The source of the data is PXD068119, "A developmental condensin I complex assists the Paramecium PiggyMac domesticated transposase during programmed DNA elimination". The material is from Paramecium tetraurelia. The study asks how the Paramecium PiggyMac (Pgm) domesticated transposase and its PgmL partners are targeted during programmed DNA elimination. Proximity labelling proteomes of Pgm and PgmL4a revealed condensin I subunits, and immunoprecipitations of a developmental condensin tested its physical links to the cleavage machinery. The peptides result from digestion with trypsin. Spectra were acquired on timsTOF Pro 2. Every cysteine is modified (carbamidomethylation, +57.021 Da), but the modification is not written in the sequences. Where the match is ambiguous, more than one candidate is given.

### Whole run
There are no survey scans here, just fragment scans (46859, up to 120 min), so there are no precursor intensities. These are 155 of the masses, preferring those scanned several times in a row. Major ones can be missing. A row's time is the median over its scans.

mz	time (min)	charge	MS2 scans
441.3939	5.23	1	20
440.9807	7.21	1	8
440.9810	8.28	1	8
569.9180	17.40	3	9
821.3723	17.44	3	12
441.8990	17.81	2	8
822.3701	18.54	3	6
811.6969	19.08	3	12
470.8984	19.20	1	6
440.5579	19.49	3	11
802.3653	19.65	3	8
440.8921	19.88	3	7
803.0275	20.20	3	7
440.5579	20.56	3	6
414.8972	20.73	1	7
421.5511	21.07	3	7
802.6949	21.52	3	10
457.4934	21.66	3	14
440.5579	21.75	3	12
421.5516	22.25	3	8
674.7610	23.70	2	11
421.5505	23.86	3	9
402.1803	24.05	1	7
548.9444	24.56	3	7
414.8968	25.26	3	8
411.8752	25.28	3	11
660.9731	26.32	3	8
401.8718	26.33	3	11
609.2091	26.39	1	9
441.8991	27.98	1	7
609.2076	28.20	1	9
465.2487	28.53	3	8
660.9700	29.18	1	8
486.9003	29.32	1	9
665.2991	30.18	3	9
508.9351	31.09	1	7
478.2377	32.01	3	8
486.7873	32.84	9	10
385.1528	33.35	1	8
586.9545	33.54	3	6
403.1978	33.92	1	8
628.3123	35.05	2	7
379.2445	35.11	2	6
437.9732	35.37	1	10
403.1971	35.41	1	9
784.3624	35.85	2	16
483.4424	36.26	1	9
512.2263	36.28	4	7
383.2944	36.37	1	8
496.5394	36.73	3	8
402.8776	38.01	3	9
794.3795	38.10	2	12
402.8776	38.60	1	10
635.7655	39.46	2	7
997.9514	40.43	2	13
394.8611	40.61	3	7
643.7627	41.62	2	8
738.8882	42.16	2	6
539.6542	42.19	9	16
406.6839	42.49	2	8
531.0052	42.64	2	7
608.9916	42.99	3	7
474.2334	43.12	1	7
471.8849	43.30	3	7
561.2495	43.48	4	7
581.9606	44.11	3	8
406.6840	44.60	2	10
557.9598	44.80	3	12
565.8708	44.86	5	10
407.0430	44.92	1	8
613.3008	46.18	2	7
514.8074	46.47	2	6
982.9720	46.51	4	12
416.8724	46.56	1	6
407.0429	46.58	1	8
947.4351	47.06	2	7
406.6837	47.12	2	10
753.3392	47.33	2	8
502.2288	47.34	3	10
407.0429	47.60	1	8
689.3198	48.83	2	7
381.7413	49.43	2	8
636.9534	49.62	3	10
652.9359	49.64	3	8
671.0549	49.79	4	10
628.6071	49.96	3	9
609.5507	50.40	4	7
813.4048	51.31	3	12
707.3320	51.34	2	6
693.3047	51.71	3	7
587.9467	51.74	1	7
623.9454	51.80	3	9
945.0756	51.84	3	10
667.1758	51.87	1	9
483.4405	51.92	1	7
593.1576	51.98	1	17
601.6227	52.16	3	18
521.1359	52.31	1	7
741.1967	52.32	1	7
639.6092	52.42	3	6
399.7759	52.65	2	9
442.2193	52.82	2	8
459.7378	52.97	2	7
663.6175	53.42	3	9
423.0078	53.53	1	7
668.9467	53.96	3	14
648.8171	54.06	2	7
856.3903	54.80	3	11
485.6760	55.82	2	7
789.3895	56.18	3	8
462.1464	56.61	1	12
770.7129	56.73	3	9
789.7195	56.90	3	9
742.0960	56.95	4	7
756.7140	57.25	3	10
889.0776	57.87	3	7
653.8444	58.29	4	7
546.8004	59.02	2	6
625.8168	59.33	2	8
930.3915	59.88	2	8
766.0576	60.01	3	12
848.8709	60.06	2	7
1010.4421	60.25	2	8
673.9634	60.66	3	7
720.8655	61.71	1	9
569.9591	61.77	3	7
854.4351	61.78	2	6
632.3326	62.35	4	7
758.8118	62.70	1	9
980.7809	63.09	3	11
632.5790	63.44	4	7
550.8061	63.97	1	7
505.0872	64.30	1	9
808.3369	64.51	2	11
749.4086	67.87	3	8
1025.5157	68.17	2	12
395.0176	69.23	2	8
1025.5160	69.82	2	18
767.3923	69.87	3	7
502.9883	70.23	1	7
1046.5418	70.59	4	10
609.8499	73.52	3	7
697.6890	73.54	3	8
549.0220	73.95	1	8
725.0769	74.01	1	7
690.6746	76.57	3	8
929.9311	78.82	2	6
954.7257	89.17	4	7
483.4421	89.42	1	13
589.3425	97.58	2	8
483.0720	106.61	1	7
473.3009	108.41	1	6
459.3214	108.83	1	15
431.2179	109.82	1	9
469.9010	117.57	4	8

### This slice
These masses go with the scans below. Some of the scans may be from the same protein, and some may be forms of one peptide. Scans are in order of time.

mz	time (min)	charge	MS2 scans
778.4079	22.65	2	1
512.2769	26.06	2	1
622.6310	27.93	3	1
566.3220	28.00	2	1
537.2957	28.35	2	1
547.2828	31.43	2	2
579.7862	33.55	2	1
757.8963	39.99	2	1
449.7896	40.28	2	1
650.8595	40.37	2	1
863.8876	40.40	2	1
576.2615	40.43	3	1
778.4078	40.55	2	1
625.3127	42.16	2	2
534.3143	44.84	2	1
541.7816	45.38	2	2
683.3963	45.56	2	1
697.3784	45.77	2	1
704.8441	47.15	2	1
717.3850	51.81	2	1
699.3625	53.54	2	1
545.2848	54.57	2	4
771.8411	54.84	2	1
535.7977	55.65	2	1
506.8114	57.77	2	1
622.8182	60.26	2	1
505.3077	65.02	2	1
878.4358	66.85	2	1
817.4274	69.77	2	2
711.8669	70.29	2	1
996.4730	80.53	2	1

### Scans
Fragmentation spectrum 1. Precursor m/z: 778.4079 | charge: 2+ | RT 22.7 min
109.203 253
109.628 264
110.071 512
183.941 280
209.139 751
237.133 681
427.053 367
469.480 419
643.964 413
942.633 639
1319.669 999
Interpretation: HVITSTENNINSVK, uncertain, 60%
Source protein: Uncharacterized protein (GSPATT00006295001, A0C4S9), if the peptide is right
Labelled peaks:
109.203 253 ?
109.628 264 ?
110.071 512 immonium H
183.941 280 ?
209.139 751 a2
237.133 681 b2
427.053 367 ?
469.480 419 ?
643.964 413 ?
942.633 639 ?
1319.669 999 y12

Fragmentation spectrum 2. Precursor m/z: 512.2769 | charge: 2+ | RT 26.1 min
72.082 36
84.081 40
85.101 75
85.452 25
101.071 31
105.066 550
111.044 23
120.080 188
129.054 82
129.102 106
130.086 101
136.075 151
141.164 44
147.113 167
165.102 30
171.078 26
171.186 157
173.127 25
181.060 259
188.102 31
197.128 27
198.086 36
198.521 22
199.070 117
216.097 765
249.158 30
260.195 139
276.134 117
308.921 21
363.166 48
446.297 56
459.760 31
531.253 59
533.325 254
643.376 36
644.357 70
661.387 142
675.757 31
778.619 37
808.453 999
Interpretation: SQFQSSVIK, secure, 99%
Source protein: Uncharacterized protein (GSPATT00006295001, A0C4S9)
Labelled peaks:
72.082 36 immonium V
84.081 40 immonium K-NH3
85.101 75 ?
85.452 25 ?
101.071 31 immonium Q
105.066 550 ?
111.044 23 ?
120.080 188 immonium F
129.054 82 ?
129.102 106 y1-H2O
130.086 101 y1-NH3
136.075 151 ?
141.164 44 ?
147.113 167 y1
165.102 30 ?
171.078 26 ?
171.186 157 ?
173.127 25 ?
181.060 259 ?
188.102 31 a2
197.128 27 ?
198.086 36 b2-H2O
198.521 22 ?
199.070 117 b2-NH3
216.097 765 b2
249.158 30 ?
260.195 139 y2
276.134 117 internal-QF
308.921 21 ?
363.166 48 b3
446.297 56 y4
459.760 31 y8-H2O^2
531.253 59 ?
533.325 254 y5
643.376 36 y6-H2O
644.357 70 y6-NH3
661.387 142 y6
675.757 31 ?
778.619 37 ?
808.453 999 y7

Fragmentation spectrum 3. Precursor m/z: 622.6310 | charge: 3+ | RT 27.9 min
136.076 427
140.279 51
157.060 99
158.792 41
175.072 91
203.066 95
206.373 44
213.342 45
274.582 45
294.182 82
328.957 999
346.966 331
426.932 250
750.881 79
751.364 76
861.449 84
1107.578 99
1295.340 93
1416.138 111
Interpretation: SDYGAQHTSQQQLQFK, probable, 90%
Source protein: Uncharacterized protein (GSPATT00006295001, A0C4S9)
Labelled peaks:
136.076 427 immonium Y
140.279 51 ?
157.060 99 ?
158.792 41 ?
175.072 91 a2
203.066 95 b2
206.373 44 ?
213.342 45 ?
274.582 45 ?
294.182 82 y2
328.957 999 ?
346.966 331 ?
426.932 250 ?
750.881 79 y13^2
751.364 76 ?
861.449 84 ?
1107.578 99 y9
1295.340 93 ?
1416.138 111 ?

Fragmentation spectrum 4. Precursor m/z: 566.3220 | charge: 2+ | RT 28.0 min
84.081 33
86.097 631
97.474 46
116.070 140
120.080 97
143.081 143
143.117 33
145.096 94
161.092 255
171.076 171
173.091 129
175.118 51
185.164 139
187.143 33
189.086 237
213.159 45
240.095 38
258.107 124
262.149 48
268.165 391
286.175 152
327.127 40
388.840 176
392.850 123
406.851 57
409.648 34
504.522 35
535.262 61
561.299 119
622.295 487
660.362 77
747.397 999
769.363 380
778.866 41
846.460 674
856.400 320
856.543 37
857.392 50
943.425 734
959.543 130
Interpretation: ATIVSVNNSVK, secure, 99%
Source protein: Uncharacterized protein (GSPATT00037229001, A0CCC7)
Labelled peaks:
84.081 33 immonium K-NH3
86.097 631 immonium L/I
97.474 46 ?
116.070 140 ?
120.080 97 ?
143.081 143 ?
143.117 33 ?
145.096 94 a2
161.092 255 ?
171.076 171 ?
173.091 129 b2
175.118 51 ?
185.164 139 internal-IV-CO
187.143 33 ?
189.086 237 ?
213.159 45 internal-IV
240.095 38 ?
258.107 124 ?
262.149 48 ?
268.165 391 b3-H2O
286.175 152 b3
327.127 40 ?
388.840 176 ?
392.850 123 ?
406.851 57 ?
409.648 34 ?
504.522 35 ?
535.262 61 ?
561.299 119 y5
622.295 487 ?
660.362 77 y6
747.397 999 y7
769.363 380 ?
778.866 41 ?
846.460 674 y8
856.400 320 ?
856.543 37 ?
857.392 50 ?
943.425 734 ?
959.543 130 y9

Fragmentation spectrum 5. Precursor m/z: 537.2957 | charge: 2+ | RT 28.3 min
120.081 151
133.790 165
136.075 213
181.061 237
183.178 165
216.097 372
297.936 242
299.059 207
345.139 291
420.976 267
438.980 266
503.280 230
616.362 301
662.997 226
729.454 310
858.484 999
Interpretation: SQEIIEVQK, secure, 99%
Source protein: SH2 domain-containing protein (GSPATT00016879001, A0DHH5)
Labelled peaks:
120.081 151 ?
133.790 165 ?
136.075 213 ?
181.061 237 ?
183.178 165 ?
216.097 372 b2
297.936 242 ?
299.059 207 ?
345.139 291 b3
420.976 267 ?
438.980 266 ?
503.280 230 y4
616.362 301 y5
662.997 226 ?
729.454 310 y6
858.484 999 y7

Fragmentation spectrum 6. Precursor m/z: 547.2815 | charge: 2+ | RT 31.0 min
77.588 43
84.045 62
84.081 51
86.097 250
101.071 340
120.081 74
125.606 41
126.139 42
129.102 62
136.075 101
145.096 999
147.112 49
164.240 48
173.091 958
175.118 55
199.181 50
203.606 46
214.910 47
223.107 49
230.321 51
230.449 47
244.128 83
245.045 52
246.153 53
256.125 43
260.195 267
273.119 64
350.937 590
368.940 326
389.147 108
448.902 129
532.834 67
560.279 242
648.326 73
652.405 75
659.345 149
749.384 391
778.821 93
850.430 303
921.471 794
Interpretation: TAATTCLDLK, secure, 99%
Source protein: Uncharacterized protein (GSPATT00037229001, A0CCC7)
Labelled peaks:
77.588 43 ?
84.045 62 ?
84.081 51 immonium K-NH3
86.097 250 immonium L/I
101.071 340 ?
120.081 74 ?
125.606 41 ?
126.139 42 ?
129.102 62 y1-H2O
136.075 101 ?
145.096 999 a2
147.112 49 y1
164.240 48 ?
173.091 958 b2
175.118 55 ?
199.181 50 ?
203.606 46 ?
214.910 47 ?
223.107 49 ?
230.321 51 ?
230.449 47 ?
244.128 83 b3
245.045 52 ?
246.153 53 ?
256.125 43 ?
260.195 267 y2
273.119 64 ?
350.937 590 ?
368.940 326 ?
389.147 108 internal-CLD
448.902 129 ?
532.834 67 ?
560.279 242 ?
648.326 73 ?
652.405 75 ?
659.345 149 ?
749.384 391 y6
778.821 93 ?
850.430 303 y7
921.471 794 y8

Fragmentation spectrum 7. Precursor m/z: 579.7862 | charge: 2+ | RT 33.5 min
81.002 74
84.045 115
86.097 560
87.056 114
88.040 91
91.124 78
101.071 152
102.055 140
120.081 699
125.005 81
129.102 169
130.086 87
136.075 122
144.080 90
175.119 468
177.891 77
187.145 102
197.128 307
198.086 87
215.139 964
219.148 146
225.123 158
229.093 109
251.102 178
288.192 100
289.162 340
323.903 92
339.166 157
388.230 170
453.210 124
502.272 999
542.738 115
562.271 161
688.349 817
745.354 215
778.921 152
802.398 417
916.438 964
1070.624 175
Interpretation: ELNNWNVNR, secure, 99%
Source protein: Uncharacterized protein (GSPATT00006295001, A0C4S9)
Labelled peaks:
81.002 74 ?
84.045 115 immonium E-H2O
86.097 560 immonium L/I
87.056 114 immonium N
88.040 91 ?
91.124 78 ?
101.071 152 ?
102.055 140 a1
120.081 699 ?
125.005 81 ?
129.102 169 ?
130.086 87 ?
136.075 122 ?
144.080 90 ?
175.119 468 y1
177.891 77 ?
187.145 102 ?
197.128 307 ?
198.086 87 ?
215.139 964 a2
219.148 146 ?
225.123 158 b2-H2O
229.093 109 internal-NN
251.102 178 ?
288.192 100 ?
289.162 340 y2
323.903 92 ?
339.166 157 b3-H2O
388.230 170 y3
453.210 124 b4-H2O
502.272 999 y4
542.738 115 ?
562.271 161 ?
688.349 817 y5
745.354 215 ?
778.921 152 ?
802.398 417 y6
916.438 964 y7
1070.624 175 ?

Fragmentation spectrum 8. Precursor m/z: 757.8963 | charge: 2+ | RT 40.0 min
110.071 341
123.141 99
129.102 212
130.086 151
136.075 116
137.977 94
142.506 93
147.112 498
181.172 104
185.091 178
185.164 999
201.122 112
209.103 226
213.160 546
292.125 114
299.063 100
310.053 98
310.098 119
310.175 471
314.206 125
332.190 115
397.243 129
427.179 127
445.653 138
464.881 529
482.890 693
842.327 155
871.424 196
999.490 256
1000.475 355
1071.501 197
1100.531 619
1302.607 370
Interpretation: LVTTTNSNQFVYK, secure, 99%
Source protein: Uncharacterized protein (GSPATT00037229001, A0CCC7)
Labelled peaks:
110.071 341 ?
123.141 99 ?
129.102 212 y1-H2O
130.086 151 y1-NH3
136.075 116 immonium Y
137.977 94 ?
142.506 93 ?
147.112 498 y1
181.172 104 ?
185.091 178 ?
185.164 999 a2
201.122 112 internal-VT
209.103 226 ?
213.160 546 b2
292.125 114 ?
299.063 100 ?
310.053 98 ?
310.098 119 ?
310.175 471 y2
314.206 125 b3
332.190 115 ?
397.243 129 b4-H2O
427.179 127 ?
445.653 138 ?
464.881 529 ?
482.890 693 ?
842.327 155 ?
871.424 196 ?
999.490 256 y8
1000.475 355 ?
1071.501 197 ?
1100.531 619 y9
1302.607 370 ?
Likely co-fragmented peptide: QTDVAEFTYQGQK/2 at m/z 757.86, with y3 332.190, y7 871.424, y8 1000.475, y9 1071.501

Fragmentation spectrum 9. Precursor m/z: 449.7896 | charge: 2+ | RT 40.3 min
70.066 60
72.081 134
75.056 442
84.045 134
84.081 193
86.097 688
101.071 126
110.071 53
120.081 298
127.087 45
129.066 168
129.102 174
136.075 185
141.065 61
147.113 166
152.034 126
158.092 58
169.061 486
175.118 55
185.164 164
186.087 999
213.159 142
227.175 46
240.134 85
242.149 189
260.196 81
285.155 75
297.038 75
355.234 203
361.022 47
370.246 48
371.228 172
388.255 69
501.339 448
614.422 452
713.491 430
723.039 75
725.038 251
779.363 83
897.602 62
Interpretation: GQVIIQLK, secure, 99%
Source protein: Uncharacterized protein (GSPATT00037229001, A0CCC7)
Labelled peaks:
70.066 60 ?
72.081 134 immonium V
75.056 442 ?
84.045 134 immonium Q-NH3
84.081 193 immonium K-NH3
86.097 688 immonium L/I
101.071 126 immonium Q
110.071 53 ?
120.081 298 ?
127.087 45 ?
129.066 168 ?
129.102 174 y1-H2O
136.075 185 ?
141.065 61 ?
147.113 166 y1
152.034 126 ?
158.092 58 a2
169.061 486 b2-NH3
175.118 55 ?
185.164 164 internal-VI-CO
186.087 999 b2
213.159 142 internal-VI
227.175 46 internal-II
240.134 85 ?
242.149 189 internal-IQ
260.196 81 y2
285.155 75 b3
297.038 75 ?
355.234 203 internal-IIQ
361.022 47 ?
370.246 48 y3-H2O
371.228 172 y3-NH3
388.255 69 y3
501.339 448 y4
614.422 452 y5
713.491 430 y6
723.039 75 ?
725.038 251 ?
779.363 83 ?
897.602 62 ?

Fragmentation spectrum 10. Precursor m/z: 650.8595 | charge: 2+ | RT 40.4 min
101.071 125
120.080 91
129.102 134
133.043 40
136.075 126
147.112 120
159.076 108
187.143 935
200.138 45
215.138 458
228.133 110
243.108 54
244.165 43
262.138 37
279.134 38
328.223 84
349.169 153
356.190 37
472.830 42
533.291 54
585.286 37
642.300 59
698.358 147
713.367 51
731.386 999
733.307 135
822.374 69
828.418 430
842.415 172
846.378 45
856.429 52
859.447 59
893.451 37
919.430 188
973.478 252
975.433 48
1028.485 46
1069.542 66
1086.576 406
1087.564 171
Interpretation: TILNQPTALSDK, secure, 99%
Source protein: Chromosome undetermined scaffold_1, whole genome shotgun sequence (GSPATT00000301001, Q6BG04)
Labelled peaks:
101.071 125 immonium Q
120.080 91 ?
129.102 134 y1-H2O
133.043 40 ?
136.075 126 ?
147.112 120 y1
159.076 108 ?
187.143 935 a2
200.138 45 internal-LN-CO
215.138 458 b2
228.133 110 internal-LN
243.108 54 internal-NQ
244.165 43 ?
262.138 37 y2
279.134 38 ?
328.223 84 b3
349.169 153 y3
356.190 37 internal-LNQ
472.830 42 ?
533.291 54 y5
585.286 37 internal-PTALSD
642.300 59 ?
698.358 147 ?
713.367 51 ?
731.386 999 y7
733.307 135 ?
822.374 69 ?
828.418 430 ?
842.415 172 y8-NH3
846.378 45 ?
856.429 52 ?
859.447 59 y8
893.451 37 ?
919.430 188 ?
973.478 252 y9
975.433 48 ?
1028.485 46 ?
1069.542 66 y10-NH3
1086.576 406 y10
1087.564 171 ?

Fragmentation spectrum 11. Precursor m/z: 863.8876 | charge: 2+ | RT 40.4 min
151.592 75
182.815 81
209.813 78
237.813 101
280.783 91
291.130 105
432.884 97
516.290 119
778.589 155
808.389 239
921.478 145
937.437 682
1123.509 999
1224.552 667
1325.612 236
Interpretation: GTDQTTWEYEQNVR, probable, 90%
Source protein: Chromosome undetermined scaffold_1, whole genome shotgun sequence (GSPATT00000301001, Q6BG04)
Labelled peaks:
151.592 75 ?
182.815 81 ?
209.813 78 ?
237.813 101 ?
280.783 91 ?
291.130 105 ?
432.884 97 ?
516.290 119 y4
778.589 155 ?
808.389 239 y6
921.478 145 ?
937.437 682 y7
1123.509 999 y8
1224.552 667 y9
1325.612 236 y10

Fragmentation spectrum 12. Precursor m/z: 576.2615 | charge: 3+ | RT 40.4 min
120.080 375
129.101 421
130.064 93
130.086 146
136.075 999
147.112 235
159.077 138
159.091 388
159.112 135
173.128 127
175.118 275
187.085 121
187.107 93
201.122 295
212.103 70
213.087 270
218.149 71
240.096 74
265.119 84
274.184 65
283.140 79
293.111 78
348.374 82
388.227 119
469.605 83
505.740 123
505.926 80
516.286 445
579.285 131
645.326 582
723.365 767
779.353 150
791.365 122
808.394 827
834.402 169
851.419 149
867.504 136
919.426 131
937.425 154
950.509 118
Same neutral mass as scan 11, in a different charge state and at about the same time. Shared peaks include that scan's y4, y6 and y7.
Interpretation: GTDQTTWEYEQNVR, secure, 99%
Source protein: Chromosome undetermined scaffold_1, whole genome shotgun sequence (GSPATT00000301001, Q6BG04)
Labelled peaks:
120.080 375 ?
129.101 421 ?
130.064 93 ?
130.086 146 ?
136.075 999 immonium Y
147.112 235 ?
159.077 138 b2
159.091 388 immonium W
159.112 135 ?
173.128 127 ?
175.118 275 y1
187.085 121 ?
187.107 93 ?
201.122 295 ?
212.103 70 ?
213.087 270 ?
218.149 71 ?
240.096 74 ?
265.119 84 internal-EY-CO
274.184 65 y2
283.140 79 ?
293.111 78 internal-EY
348.374 82 ?
388.227 119 y3
469.605 83 ?
505.740 123 ?
505.926 80 ?
516.286 445 y4
579.285 131 ?
645.326 582 y5
723.365 767 ?
779.353 150 ?
791.365 122 y6-NH3
808.394 827 y6
834.402 169 ?
851.419 149 ?
867.504 136 ?
919.426 131 y7-H2O
937.425 154 y7
950.509 118 ?

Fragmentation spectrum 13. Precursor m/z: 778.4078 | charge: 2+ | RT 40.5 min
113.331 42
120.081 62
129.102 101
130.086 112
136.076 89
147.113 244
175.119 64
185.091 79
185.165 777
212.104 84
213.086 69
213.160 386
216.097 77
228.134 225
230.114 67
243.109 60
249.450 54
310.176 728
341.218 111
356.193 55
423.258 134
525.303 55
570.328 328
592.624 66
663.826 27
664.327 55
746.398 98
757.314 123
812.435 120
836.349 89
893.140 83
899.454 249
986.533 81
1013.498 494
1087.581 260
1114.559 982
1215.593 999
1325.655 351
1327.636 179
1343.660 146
Interpretation: LVQTTNSNQFIYK, secure, 99%
Source protein: a variant or close relative of Uncharacterized protein (GSPATT00037229001, A0CCC7)
Labelled peaks:
113.331 42 ?
120.081 62 immonium F
129.102 101 y1-H2O
130.086 112 y1-NH3
136.076 89 immonium Y
147.113 244 y1
175.119 64 ?
185.091 79 ?
185.165 777 a2
212.104 84 internal-QT-H2O
213.086 69 ?
213.160 386 b2
216.097 77 internal-TN
228.134 225 internal-VQ
230.114 67 internal-QT
243.109 60 internal-NQ
249.450 54 ?
310.176 728 y2
341.218 111 b3
356.193 55 ?
423.258 134 y3
525.303 55 b5-H2O
570.328 328 y4
592.624 66 ?
663.826 27 y11-NH3^2
664.327 55 ?
746.398 98 ?
757.314 123 ?
812.435 120 y6
836.349 89 ?
893.140 83 ?
899.454 249 y7
986.533 81 ?
1013.498 494 y8
1087.581 260 ?
1114.559 982 y9
1215.593 999 y10
1325.655 351 y11-H2O
1327.636 179 ?
1343.660 146 y11

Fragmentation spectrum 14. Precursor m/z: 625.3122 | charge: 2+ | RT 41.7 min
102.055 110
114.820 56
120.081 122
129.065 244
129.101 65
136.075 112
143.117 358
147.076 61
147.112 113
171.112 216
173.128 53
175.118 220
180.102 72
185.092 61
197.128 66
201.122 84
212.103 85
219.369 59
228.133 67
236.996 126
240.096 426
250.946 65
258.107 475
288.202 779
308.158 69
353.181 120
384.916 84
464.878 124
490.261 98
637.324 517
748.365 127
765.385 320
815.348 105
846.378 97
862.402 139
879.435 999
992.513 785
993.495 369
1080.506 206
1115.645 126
Interpretation: EQINQFSDLR, secure, 99%
Source protein: Uncharacterized protein (GSPATT00006295001, A0C4S9)
Labelled peaks:
102.055 110 a1
114.820 56 ?
120.081 122 immonium F
129.065 244 ?
129.101 65 ?
136.075 112 ?
143.117 358 ?
147.076 61 ?
147.112 113 ?
171.112 216 ?
173.128 53 ?
175.118 220 y1
180.102 72 ?
185.092 61 ?
197.128 66 ?
201.122 84 ?
212.103 85 ?
219.369 59 ?
228.133 67 internal-IN
236.996 126 ?
240.096 426 b2-H2O
250.946 65 ?
258.107 475 b2
288.202 779 y2
308.158 69 ?
353.181 120 b3-H2O
384.916 84 ?
464.878 124 ?
490.261 98 y4
637.324 517 y5
748.365 127 y6-NH3
765.385 320 y6
815.348 105 ?
846.378 97 ?
862.402 139 y7-NH3
879.435 999 y7
992.513 785 y8
993.495 369 ?
1080.506 206 ?
1115.645 126 ?

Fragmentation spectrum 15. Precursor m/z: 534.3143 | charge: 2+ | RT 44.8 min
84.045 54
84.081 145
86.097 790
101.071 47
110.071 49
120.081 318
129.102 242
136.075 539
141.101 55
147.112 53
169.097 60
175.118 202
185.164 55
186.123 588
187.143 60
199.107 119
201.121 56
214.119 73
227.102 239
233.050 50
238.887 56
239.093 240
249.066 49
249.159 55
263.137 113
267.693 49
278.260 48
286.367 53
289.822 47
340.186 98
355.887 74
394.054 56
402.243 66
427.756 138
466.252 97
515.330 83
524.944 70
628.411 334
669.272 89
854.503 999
Interpretation: NVPELIVQR, secure, 99%
Source protein: Ribosome biogenesis protein BMS1/TSR1 C-terminal domain-containing protein (GSPATT00034170001, A0C1M6)
Labelled peaks:
84.045 54 immonium E-H2O
84.081 145 ?
86.097 790 immonium L/I
101.071 47 immonium Q
110.071 49 ?
120.081 318 ?
129.102 242 ?
136.075 539 ?
141.101 55 ?
147.112 53 ?
169.097 60 ?
175.118 202 y1
185.164 55 ?
186.123 588 a2
187.143 60 ?
199.107 119 internal-PE-CO
201.121 56 ?
214.119 73 b2
227.102 239 internal-PE
233.050 50 ?
238.887 56 ?
239.093 240 ?
249.066 49 ?
249.159 55 ?
263.137 113 ?
267.693 49 ?
278.260 48 ?
286.367 53 ?
289.822 47 ?
340.186 98 internal-PEL
355.887 74 ?
394.054 56 ?
402.243 66 y3
427.756 138 y7^2
466.252 97 ?
515.330 83 y4
524.944 70 ?
628.411 334 y5
669.272 89 ?
854.503 999 y7

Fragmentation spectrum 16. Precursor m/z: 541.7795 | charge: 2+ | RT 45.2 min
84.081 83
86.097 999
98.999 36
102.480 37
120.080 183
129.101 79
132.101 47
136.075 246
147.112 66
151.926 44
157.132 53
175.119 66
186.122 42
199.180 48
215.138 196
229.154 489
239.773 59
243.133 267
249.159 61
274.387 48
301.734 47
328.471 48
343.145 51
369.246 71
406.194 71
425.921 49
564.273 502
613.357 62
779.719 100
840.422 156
Interpretation: IEYIPYER, uncertain, 50%
Source protein: Chromosome undetermined scaffold_58, whole genome shotgun sequence (EPI4, Q3SDD6), if the peptide is right
Labelled peaks:
84.081 83 ?
86.097 999 immonium L/I
98.999 36 ?
102.480 37 ?
120.080 183 ?
129.101 79 ?
132.101 47 ?
136.075 246 immonium Y
147.112 66 ?
151.926 44 ?
157.132 53 ?
175.119 66 y1
186.122 42 ?
199.180 48 ?
215.138 196 a2
229.154 489 ?
239.773 59 ?
243.133 267 b2
249.159 61 ?
274.387 48 ?
301.734 47 ?
328.471 48 ?
343.145 51 ?
369.246 71 ?
406.194 71 b3
425.921 49 ?
564.273 502 y4
613.357 62 ?
779.719 100 ?
840.422 156 y6

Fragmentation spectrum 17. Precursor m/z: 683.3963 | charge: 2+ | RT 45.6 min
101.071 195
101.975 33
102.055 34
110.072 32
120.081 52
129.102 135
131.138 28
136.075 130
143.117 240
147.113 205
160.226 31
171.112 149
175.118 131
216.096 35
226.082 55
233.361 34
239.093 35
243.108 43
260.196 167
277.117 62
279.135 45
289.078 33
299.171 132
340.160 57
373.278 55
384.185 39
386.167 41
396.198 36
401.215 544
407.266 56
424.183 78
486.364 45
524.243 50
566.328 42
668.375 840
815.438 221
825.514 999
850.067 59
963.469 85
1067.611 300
Interpretation: GLQNQPNQLLLK, secure, 99%
Source protein: Uncharacterized protein (GSPATT00006295001, A0C4S9)
Labelled peaks:
101.071 195 immonium Q
101.975 33 ?
102.055 34 ?
110.072 32 ?
120.081 52 ?
129.102 135 y1-H2O
131.138 28 ?
136.075 130 ?
143.117 240 a2
147.113 205 y1
160.226 31 ?
171.112 149 b2
175.118 131 ?
216.096 35 ?
226.082 55 ?
233.361 34 ?
239.093 35 ?
243.108 43 internal-QN
260.196 167 y2
277.117 62 ?
279.135 45 ?
289.078 33 ?
299.171 132 b3
340.160 57 internal-NQP
373.278 55 y3
384.185 39 ?
386.167 41 ?
396.198 36 ?
401.215 544 ?
407.266 56 ?
424.183 78 ?
486.364 45 y4
524.243 50 b5-NH3
566.328 42 internal-PNQLL
668.375 840 ?
815.438 221 ?
825.514 999 y7
850.067 59 ?
963.469 85 ?
1067.611 300 y9

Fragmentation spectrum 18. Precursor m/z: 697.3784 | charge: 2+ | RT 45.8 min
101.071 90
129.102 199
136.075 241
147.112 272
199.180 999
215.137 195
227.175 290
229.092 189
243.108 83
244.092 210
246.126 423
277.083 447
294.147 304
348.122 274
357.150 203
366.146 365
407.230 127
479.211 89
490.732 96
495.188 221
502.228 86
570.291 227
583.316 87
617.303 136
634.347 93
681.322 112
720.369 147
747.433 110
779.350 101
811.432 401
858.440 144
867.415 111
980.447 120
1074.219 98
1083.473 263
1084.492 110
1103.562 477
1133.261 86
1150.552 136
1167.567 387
Interpretation: LINNQIQYLM(ox)K, secure, 99%
Source protein: Chromosome undetermined scaffold_1, whole genome shotgun sequence (GSPATT00000301001, Q6BG04)
Labelled peaks:
101.071 90 immonium Q
129.102 199 y1-H2O
136.075 241 immonium Y
147.112 272 y1
199.180 999 a2
215.137 195 ?
227.175 290 b2
229.092 189 internal-NN
243.108 83 internal-NQ
244.092 210 ?
246.126 423 ?
277.083 447 ?
294.147 304 y2
348.122 274 ?
357.150 203 internal-NNQ
366.146 365 ?
407.230 127 y3
479.211 89 ?
490.732 96 ?
495.188 221 ?
502.228 86 ?
570.291 227 y4
583.316 87 b5
617.303 136 ?
634.347 93 ?
681.322 112 y5-NH3
720.369 147 ?
747.433 110 y6-CH4SO
779.350 101 ?
811.432 401 y6
858.440 144 ?
867.415 111 ?
980.447 120 ?
1074.219 98 ?
1083.473 263 ?
1084.492 110 ?
1103.562 477 ?
1133.261 86 ?
1150.552 136 y9-NH3
1167.567 387 y9

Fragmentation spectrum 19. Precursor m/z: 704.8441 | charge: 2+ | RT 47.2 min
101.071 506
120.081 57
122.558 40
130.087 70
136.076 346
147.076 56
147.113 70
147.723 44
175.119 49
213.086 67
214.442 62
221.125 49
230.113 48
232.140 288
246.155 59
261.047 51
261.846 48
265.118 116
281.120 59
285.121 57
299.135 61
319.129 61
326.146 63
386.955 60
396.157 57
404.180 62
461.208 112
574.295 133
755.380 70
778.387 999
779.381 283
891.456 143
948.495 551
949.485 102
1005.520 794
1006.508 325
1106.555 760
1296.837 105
Interpretation: SSQTGGIGFLNDGR, secure, 99%
Source protein: Uncharacterized protein (GSPATT00006295001, A0C4S9)
Labelled peaks:
101.071 506 immonium Q
120.081 57 immonium F
122.558 40 ?
130.087 70 ?
136.076 346 ?
147.076 56 a2
147.113 70 ?
147.723 44 ?
175.119 49 y1
213.086 67 ?
214.442 62 ?
221.125 49 ?
230.113 48 internal-QT
232.140 288 y2
246.155 59 ?
261.047 51 ?
261.846 48 ?
265.118 116 ?
281.120 59 ?
285.121 57 b3-H2O
299.135 61 ?
319.129 61 ?
326.146 63 ?
386.955 60 ?
396.157 57 ?
404.180 62 b4
461.208 112 b5
574.295 133 y5
755.380 70 ?
778.387 999 y7
779.381 283 ?
891.456 143 y8
948.495 551 b10
949.485 102 ?
1005.520 794 y10
1006.508 325 ?
1106.555 760 y11
1296.837 105 ?

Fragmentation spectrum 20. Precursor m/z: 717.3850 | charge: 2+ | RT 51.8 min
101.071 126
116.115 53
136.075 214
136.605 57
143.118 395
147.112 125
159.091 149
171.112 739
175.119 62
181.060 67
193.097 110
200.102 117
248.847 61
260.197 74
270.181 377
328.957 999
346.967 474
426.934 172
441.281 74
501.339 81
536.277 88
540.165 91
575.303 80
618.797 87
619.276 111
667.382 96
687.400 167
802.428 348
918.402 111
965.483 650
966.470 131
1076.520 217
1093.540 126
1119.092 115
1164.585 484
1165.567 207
Interpretation: AVVAQYDADQLIK, secure, 99%
Source protein: Prohibitin (GSPATT00027461001, A0EIJ1)
Labelled peaks:
101.071 126 immonium Q
116.115 53 ?
136.075 214 immonium Y
136.605 57 ?
143.118 395 a2
147.112 125 y1
159.091 149 ?
171.112 739 b2
175.119 62 ?
181.060 67 ?
193.097 110 ?
200.102 117 internal-AQ
248.847 61 ?
260.197 74 y2
270.181 377 b3
328.957 999 ?
346.967 474 ?
426.934 172 ?
441.281 74 ?
501.339 81 y4
536.277 88 ?
540.165 91 ?
575.303 80 ?
618.797 87 ?
619.276 111 ?
667.382 96 ?
687.400 167 y6
802.428 348 y7
918.402 111 ?
965.483 650 y8
966.470 131 ?
1076.520 217 y9-NH3
1093.540 126 y9
1119.092 115 ?
1164.585 484 y10
1165.567 207 ?

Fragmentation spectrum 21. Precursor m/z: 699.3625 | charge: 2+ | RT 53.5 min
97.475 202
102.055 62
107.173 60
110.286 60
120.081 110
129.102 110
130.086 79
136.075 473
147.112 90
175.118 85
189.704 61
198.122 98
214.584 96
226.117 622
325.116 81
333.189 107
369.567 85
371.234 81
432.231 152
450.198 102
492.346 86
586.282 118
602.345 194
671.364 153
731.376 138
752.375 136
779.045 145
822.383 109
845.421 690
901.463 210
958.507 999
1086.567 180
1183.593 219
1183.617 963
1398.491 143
Interpretation: VDPQLNEAVWAR, secure, 99%
Source protein: a variant or close relative of 60S ribosomal protein L31 (GSPATT00019972001, A0DTB2)
Labelled peaks:
97.475 202 ?
102.055 62 immonium E
107.173 60 ?
110.286 60 ?
120.081 110 ?
129.102 110 ?
130.086 79 ?
136.075 473 ?
147.112 90 ?
175.118 85 y1
189.704 61 ?
198.122 98 internal-PQ-CO
214.584 96 ?
226.117 622 internal-PQ
325.116 81 ?
333.189 107 ?
369.567 85 ?
371.234 81 ?
432.231 152 y3
450.198 102 ?
492.346 86 ?
586.282 118 ?
602.345 194 y5
671.364 153 ?
731.376 138 y6
752.375 136 ?
779.045 145 ?
822.383 109 ?
845.421 690 y7
901.463 210 ?
958.507 999 y8
1086.567 180 y9
1183.593 219 ?
1183.617 963 y10
1398.491 143 ?

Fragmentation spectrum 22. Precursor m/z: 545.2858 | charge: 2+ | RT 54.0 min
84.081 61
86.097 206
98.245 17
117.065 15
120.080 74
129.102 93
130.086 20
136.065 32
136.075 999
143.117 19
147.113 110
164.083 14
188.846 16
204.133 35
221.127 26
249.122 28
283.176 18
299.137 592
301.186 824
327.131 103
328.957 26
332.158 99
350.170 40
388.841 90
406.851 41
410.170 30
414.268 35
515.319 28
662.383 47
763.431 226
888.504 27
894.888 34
Interpretation: YYTFTIPGK, secure, 99%
Source protein: Uncharacterized protein (GSPATT00037229001, A0CCC7)
Labelled peaks:
84.081 61 immonium K-NH3
86.097 206 immonium L/I
98.245 17 ?
117.065 15 ?
120.080 74 immonium F
129.102 93 y1-H2O
130.086 20 y1-NH3
136.065 32 ?
136.075 999 immonium Y
143.117 19 ?
147.113 110 y1
164.083 14 ?
188.846 16 ?
204.133 35 y2
221.127 26 internal-TF-CO
249.122 28 internal-TF
283.176 18 y3-H2O
299.137 592 a2
301.186 824 y3
327.131 103 b2
328.957 26 ?
332.158 99 internal-TFT-H2O
350.170 40 internal-TFT
388.841 90 ?
406.851 41 ?
410.170 30 b3-H2O
414.268 35 y4
515.319 28 y5
662.383 47 y6
763.431 226 y7
888.504 27 ?
894.888 34 ?

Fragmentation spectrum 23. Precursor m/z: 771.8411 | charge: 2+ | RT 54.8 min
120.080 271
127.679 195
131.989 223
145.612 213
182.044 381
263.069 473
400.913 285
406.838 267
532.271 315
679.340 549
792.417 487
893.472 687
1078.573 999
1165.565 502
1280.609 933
Interpretation: DM(ox)DSGQTLFEVER, secure, 99%
Source protein: UNC119 homologue, putative (UNC119F, Q3SE88)
Labelled peaks:
120.080 271 immonium F
127.679 195 ?
131.989 223 ?
145.612 213 ?
182.044 381 ?
263.069 473 b2
400.913 285 ?
406.838 267 ?
532.271 315 y4
679.340 549 y5
792.417 487 y6
893.472 687 y7
1078.573 999 ?
1165.565 502 ?
1280.609 933 y11

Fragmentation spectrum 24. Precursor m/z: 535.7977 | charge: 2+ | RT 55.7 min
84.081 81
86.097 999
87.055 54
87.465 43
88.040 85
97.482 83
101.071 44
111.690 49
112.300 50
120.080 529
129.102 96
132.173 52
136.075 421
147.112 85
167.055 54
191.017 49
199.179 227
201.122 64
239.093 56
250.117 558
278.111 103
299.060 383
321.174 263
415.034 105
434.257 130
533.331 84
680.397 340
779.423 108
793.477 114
Interpretation: NYIFVISSK, secure, 99%
Source protein: Uncharacterized protein (GSPATT00006295001, A0C4S9)
Labelled peaks:
84.081 81 immonium K-NH3
86.097 999 immonium L/I
87.055 54 a1
87.465 43 ?
88.040 85 ?
97.482 83 ?
101.071 44 ?
111.690 49 ?
112.300 50 ?
120.080 529 immonium F
129.102 96 y1-H2O
132.173 52 ?
136.075 421 immonium Y
147.112 85 y1
167.055 54 ?
191.017 49 ?
199.179 227 ?
201.122 64 internal-IS
239.093 56 ?
250.117 558 a2
278.111 103 b2
299.060 383 ?
321.174 263 y3
415.034 105 ?
434.257 130 y4
533.331 84 y5
680.397 340 y6
779.423 108 ?
793.477 114 y7

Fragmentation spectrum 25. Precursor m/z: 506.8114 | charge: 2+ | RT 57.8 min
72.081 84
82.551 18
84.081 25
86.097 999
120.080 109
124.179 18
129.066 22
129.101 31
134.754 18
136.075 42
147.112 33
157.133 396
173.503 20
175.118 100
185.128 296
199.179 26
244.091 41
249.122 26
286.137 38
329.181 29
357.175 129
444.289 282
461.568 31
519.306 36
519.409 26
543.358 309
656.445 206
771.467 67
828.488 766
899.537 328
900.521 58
Interpretation: LAGDLVGVLR, secure, 99%
Source protein: RNA helicase (GSPATT00028835001, A0BGY3)
Labelled peaks:
72.081 84 immonium V
82.551 18 ?
84.081 25 ?
86.097 999 immonium L/I
120.080 109 ?
124.179 18 ?
129.066 22 internal-AG
129.101 31 ?
134.754 18 ?
136.075 42 ?
147.112 33 ?
157.133 396 a2
173.503 20 ?
175.118 100 y1
185.128 296 b2
199.179 26 ?
244.091 41 internal-AGD
249.122 26 ?
286.137 38 internal-GDL
329.181 29 a4
357.175 129 b4
444.289 282 y4
461.568 31 ?
519.306 36 ?
519.409 26 ?
543.358 309 y5
656.445 206 y6
771.467 67 y7
828.488 766 y8
899.537 328 ?
900.521 58 ?

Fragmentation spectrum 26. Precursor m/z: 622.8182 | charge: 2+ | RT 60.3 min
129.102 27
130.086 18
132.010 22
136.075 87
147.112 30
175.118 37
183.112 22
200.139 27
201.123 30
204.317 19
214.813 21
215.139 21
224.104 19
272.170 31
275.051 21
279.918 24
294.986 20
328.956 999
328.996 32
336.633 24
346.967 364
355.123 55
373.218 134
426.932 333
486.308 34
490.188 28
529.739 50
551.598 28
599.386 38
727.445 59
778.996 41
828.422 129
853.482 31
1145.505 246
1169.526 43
Interpretation: (pyro)-QQDYQLITPR, secure, 99%
Source protein: Chromosome undetermined scaffold_1, whole genome shotgun sequence (GSPATT00000301001, Q6BG04)
Labelled peaks:
129.102 27 ?
130.086 18 ?
132.010 22 ?
136.075 87 immonium Y
147.112 30 ?
175.118 37 y1
183.112 22 ?
200.139 27 ?
201.123 30 ?
204.317 19 ?
214.813 21 ?
215.139 21 ?
224.104 19 ?
272.170 31 y2
275.051 21 ?
279.918 24 ?
294.986 20 ?
328.956 999 ?
328.996 32 ?
336.633 24 ?
346.967 364 ?
355.123 55 b3
373.218 134 y3
426.932 333 ?
486.308 34 y4
490.188 28 ?
529.739 50 ?
551.598 28 ?
599.386 38 y5
727.445 59 y6
778.996 41 ?
828.422 129 ?
853.482 31 ?
1145.505 246 ?
1169.526 43 ?

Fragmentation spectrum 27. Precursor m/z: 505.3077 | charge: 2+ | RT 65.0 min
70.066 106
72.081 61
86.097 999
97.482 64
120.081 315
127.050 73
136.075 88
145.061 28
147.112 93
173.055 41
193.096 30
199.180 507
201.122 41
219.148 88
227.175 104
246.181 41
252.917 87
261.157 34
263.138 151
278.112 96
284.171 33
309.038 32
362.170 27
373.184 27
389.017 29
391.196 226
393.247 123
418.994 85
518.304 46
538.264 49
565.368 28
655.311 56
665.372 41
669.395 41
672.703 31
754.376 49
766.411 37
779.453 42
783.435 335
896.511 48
Interpretation: LLNYLFVK, probable, 85%
Source protein: Uncharacterized protein (GSPATT00006295001, A0C4S9)
Labelled peaks:
70.066 106 ?
72.081 61 immonium V
86.097 999 immonium L/I
97.482 64 ?
120.081 315 immonium F
127.050 73 ?
136.075 88 immonium Y
145.061 28 ?
147.112 93 y1
173.055 41 ?
193.096 30 ?
199.180 507 a2
201.122 41 ?
219.148 88 ?
227.175 104 b2
246.181 41 y2
252.917 87 ?
261.157 34 internal-LF
263.138 151 ?
278.112 96 internal-NY
284.171 33 ?
309.038 32 ?
362.170 27 ?
373.184 27 ?
389.017 29 ?
391.196 226 internal-LNY
393.247 123 y3
418.994 85 ?
518.304 46 ?
538.264 49 internal-NYLF
565.368 28 ?
655.311 56 ?
665.372 41 ?
669.395 41 y5
672.703 31 ?
754.376 49 ?
766.411 37 y6-NH3
779.453 42 ?
783.435 335 y6
896.511 48 y7

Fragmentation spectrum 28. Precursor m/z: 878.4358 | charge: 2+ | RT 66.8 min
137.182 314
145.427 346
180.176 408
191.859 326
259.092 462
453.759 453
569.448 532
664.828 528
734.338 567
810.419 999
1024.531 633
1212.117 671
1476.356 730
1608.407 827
Interpretation: EEFPTQTIGVICAYK, uncertain, 55%
Source protein: Uncharacterized protein (GSPATT00006295001, A0C4S9), if the peptide is right
Labelled peaks:
137.182 314 ?
145.427 346 ?
180.176 408 ?
191.859 326 ?
259.092 462 b2
453.759 453 ?
569.448 532 ?
664.828 528 ?
734.338 567 ?
810.419 999 y7
1024.531 633 y9
1212.117 671 ?
1476.356 730 ?
1608.407 827 ?

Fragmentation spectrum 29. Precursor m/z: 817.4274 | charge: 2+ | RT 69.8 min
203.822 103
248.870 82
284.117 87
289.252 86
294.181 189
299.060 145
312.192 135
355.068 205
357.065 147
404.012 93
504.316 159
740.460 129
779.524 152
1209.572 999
Interpretation: LPTIPSDENYPIFK, probable, 90%
Source protein: SH2 domain-containing protein (GSPATT00016879001, A0DHH5)
Labelled peaks:
203.822 103 ?
248.870 82 ?
284.117 87 ?
289.252 86 ?
294.181 189 y2
299.060 145 ?
312.192 135 b3
355.068 205 ?
357.065 147 ?
404.012 93 ?
504.316 159 y4
740.460 129 ?
779.524 152 ?
1209.572 999 y10

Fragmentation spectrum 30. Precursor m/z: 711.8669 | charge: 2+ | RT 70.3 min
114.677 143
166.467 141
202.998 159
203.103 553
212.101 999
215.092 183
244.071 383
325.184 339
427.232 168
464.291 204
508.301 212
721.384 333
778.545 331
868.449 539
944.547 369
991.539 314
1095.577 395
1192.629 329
Interpretation: TEPNLFEQGLFK, probable, 90%
Source protein: Uncharacterized protein (GSPATT00006295001, A0C4S9)
Labelled peaks:
114.677 143 ?
166.467 141 ?
202.998 159 ?
203.103 553 a2
212.101 999 ?
215.092 183 ?
244.071 383 ?
325.184 339 internal-PNL
427.232 168 ?
464.291 204 ?
508.301 212 ?
721.384 333 y6
778.545 331 ?
868.449 539 y7
944.547 369 ?
991.539 314 ?
1095.577 395 y9
1192.629 329 y10

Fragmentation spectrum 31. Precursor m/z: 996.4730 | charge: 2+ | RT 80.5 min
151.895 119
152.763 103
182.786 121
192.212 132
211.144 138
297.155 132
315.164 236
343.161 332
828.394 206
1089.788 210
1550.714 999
Interpretation: ADGVVPISDFYQYDQFK, uncertain, 60%
Source protein: Chromosome undetermined scaffold_1, whole genome shotgun sequence (GSPATT00000301001, Q6BG04), if the peptide is right
Labelled peaks:
151.895 119 ?
152.763 103 ?
182.786 121 ?
192.212 132 ?
211.144 138 internal-PI
297.155 132 ?
315.164 236 a4
343.161 332 b4
828.394 206 y6
1089.788 210 ?
1550.714 999 y12

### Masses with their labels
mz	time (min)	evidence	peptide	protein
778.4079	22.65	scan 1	HVITSTENNINSVK (uncertain)	Uncharacterized protein (A0C4S9), if the peptide is right
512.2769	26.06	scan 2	SQFQSSVIK	Uncharacterized protein (A0C4S9)
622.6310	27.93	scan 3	SDYGAQHTSQQQLQFK	Uncharacterized protein (A0C4S9)
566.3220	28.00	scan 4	ATIVSVNNSVK	Uncharacterized protein (A0CCC7)
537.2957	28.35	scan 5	SQEIIEVQK	SH2 domain-containing protein (A0DHH5)
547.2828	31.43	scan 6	TAATTCLDLK	Uncharacterized protein (A0CCC7)
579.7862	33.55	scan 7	ELNNWNVNR	Uncharacterized protein (A0C4S9)
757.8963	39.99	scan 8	LVTTTNSNQFVYK	Uncharacterized protein (A0CCC7)
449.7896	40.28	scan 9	GQVIIQLK	Uncharacterized protein (A0CCC7)
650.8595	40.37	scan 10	TILNQPTALSDK	Chromosome undetermined scaffold_1, whole genome shotgun sequence (Q6BG04)
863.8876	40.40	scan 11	GTDQTTWEYEQNVR	Chromosome undetermined scaffold_1, whole genome shotgun sequence (Q6BG04)
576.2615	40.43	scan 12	GTDQTTWEYEQNVR	Chromosome undetermined scaffold_1, whole genome shotgun sequence (Q6BG04)
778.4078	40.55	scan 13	LVQTTNSNQFIYK	a variant or close relative of Uncharacterized protein (A0CCC7)
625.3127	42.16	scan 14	EQINQFSDLR	Uncharacterized protein (A0C4S9)
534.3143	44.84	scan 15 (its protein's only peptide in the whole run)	NVPELIVQR	Ribosome biogenesis protein BMS1/TSR1 C-terminal domain-containing protein (A0C1M6) (rests on one peptide)
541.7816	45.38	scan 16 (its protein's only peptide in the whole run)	IEYIPYER (only a guess)	EPI4, if the peptide is right (rests on one peptide)
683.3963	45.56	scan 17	GLQNQPNQLLLK	Uncharacterized protein (A0C4S9)
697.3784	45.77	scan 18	LINNQIQYLM(ox)K	Chromosome undetermined scaffold_1, whole genome shotgun sequence (Q6BG04)
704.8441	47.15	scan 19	SSQTGGIGFLNDGR	Uncharacterized protein (A0C4S9)
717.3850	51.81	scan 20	AVVAQYDADQLIK	Prohibitin (A0EIJ1)
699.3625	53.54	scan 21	VDPQLNEAVWAR	a variant or close relative of 60S ribosomal protein L31 (A0DTB2)
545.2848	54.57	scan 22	YYTFTIPGK	Uncharacterized protein (A0CCC7)
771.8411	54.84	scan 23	DM(ox)DSGQTLFEVER	UNC119F
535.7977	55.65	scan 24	NYIFVISSK	Uncharacterized protein (A0C4S9)
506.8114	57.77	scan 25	LAGDLVGVLR	RNA helicase (A0BGY3)
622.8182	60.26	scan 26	(pyro)-QQDYQLITPR	Chromosome undetermined scaffold_1, whole genome shotgun sequence (Q6BG04)
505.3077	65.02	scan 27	LLNYLFVK	Uncharacterized protein (A0C4S9)
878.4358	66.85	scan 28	EEFPTQTIGVICAYK (uncertain)	Uncharacterized protein (A0C4S9), if the peptide is right
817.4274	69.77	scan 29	LPTIPSDENYPIFK	SH2 domain-containing protein (A0DHH5)
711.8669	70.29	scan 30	TEPNLFEQGLFK	Uncharacterized protein (A0C4S9)
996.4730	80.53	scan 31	ADGVVPISDFYQYDQFK (uncertain)	Chromosome undetermined scaffold_1, whole genome shotgun sequence (Q6BG04), if the peptide is right

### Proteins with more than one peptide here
- Scans 2, 3, 7, 14, 17, 19, 24, 27 and 30: 9 peptides of Uncharacterized protein (GSPATT00006295001, A0C4S9). These scans cover residues 75-83, 207-218, 220-235, 246-254, 358-369, 548-555, 684-692, 990-999 and 1261-1274 of its 1493 residues. Scans 1 and 28 may belong here too.
- Scans 4, 6, 8, 9, 13 and 22: 6 peptides of Uncharacterized protein (GSPATT00037229001, A0CCC7) or of its close relatives.
- Scans 5 and 29: 2 peptides of SH2 domain-containing protein (GSPATT00016879001, A0DHH5). These scans cover residues 101-114 and 282-290 of its 467 residues.
- Scans 10, 11, 12, 18 and 26: 4 peptides of Chromosome undetermined scaffold_1, whole genome shotgun sequence (GSPATT00000301001, Q6BG04). These scans cover residues 6-15, 25-35, 38-51 and 250-261 of its 333 residues. Scan 31 may belong here too.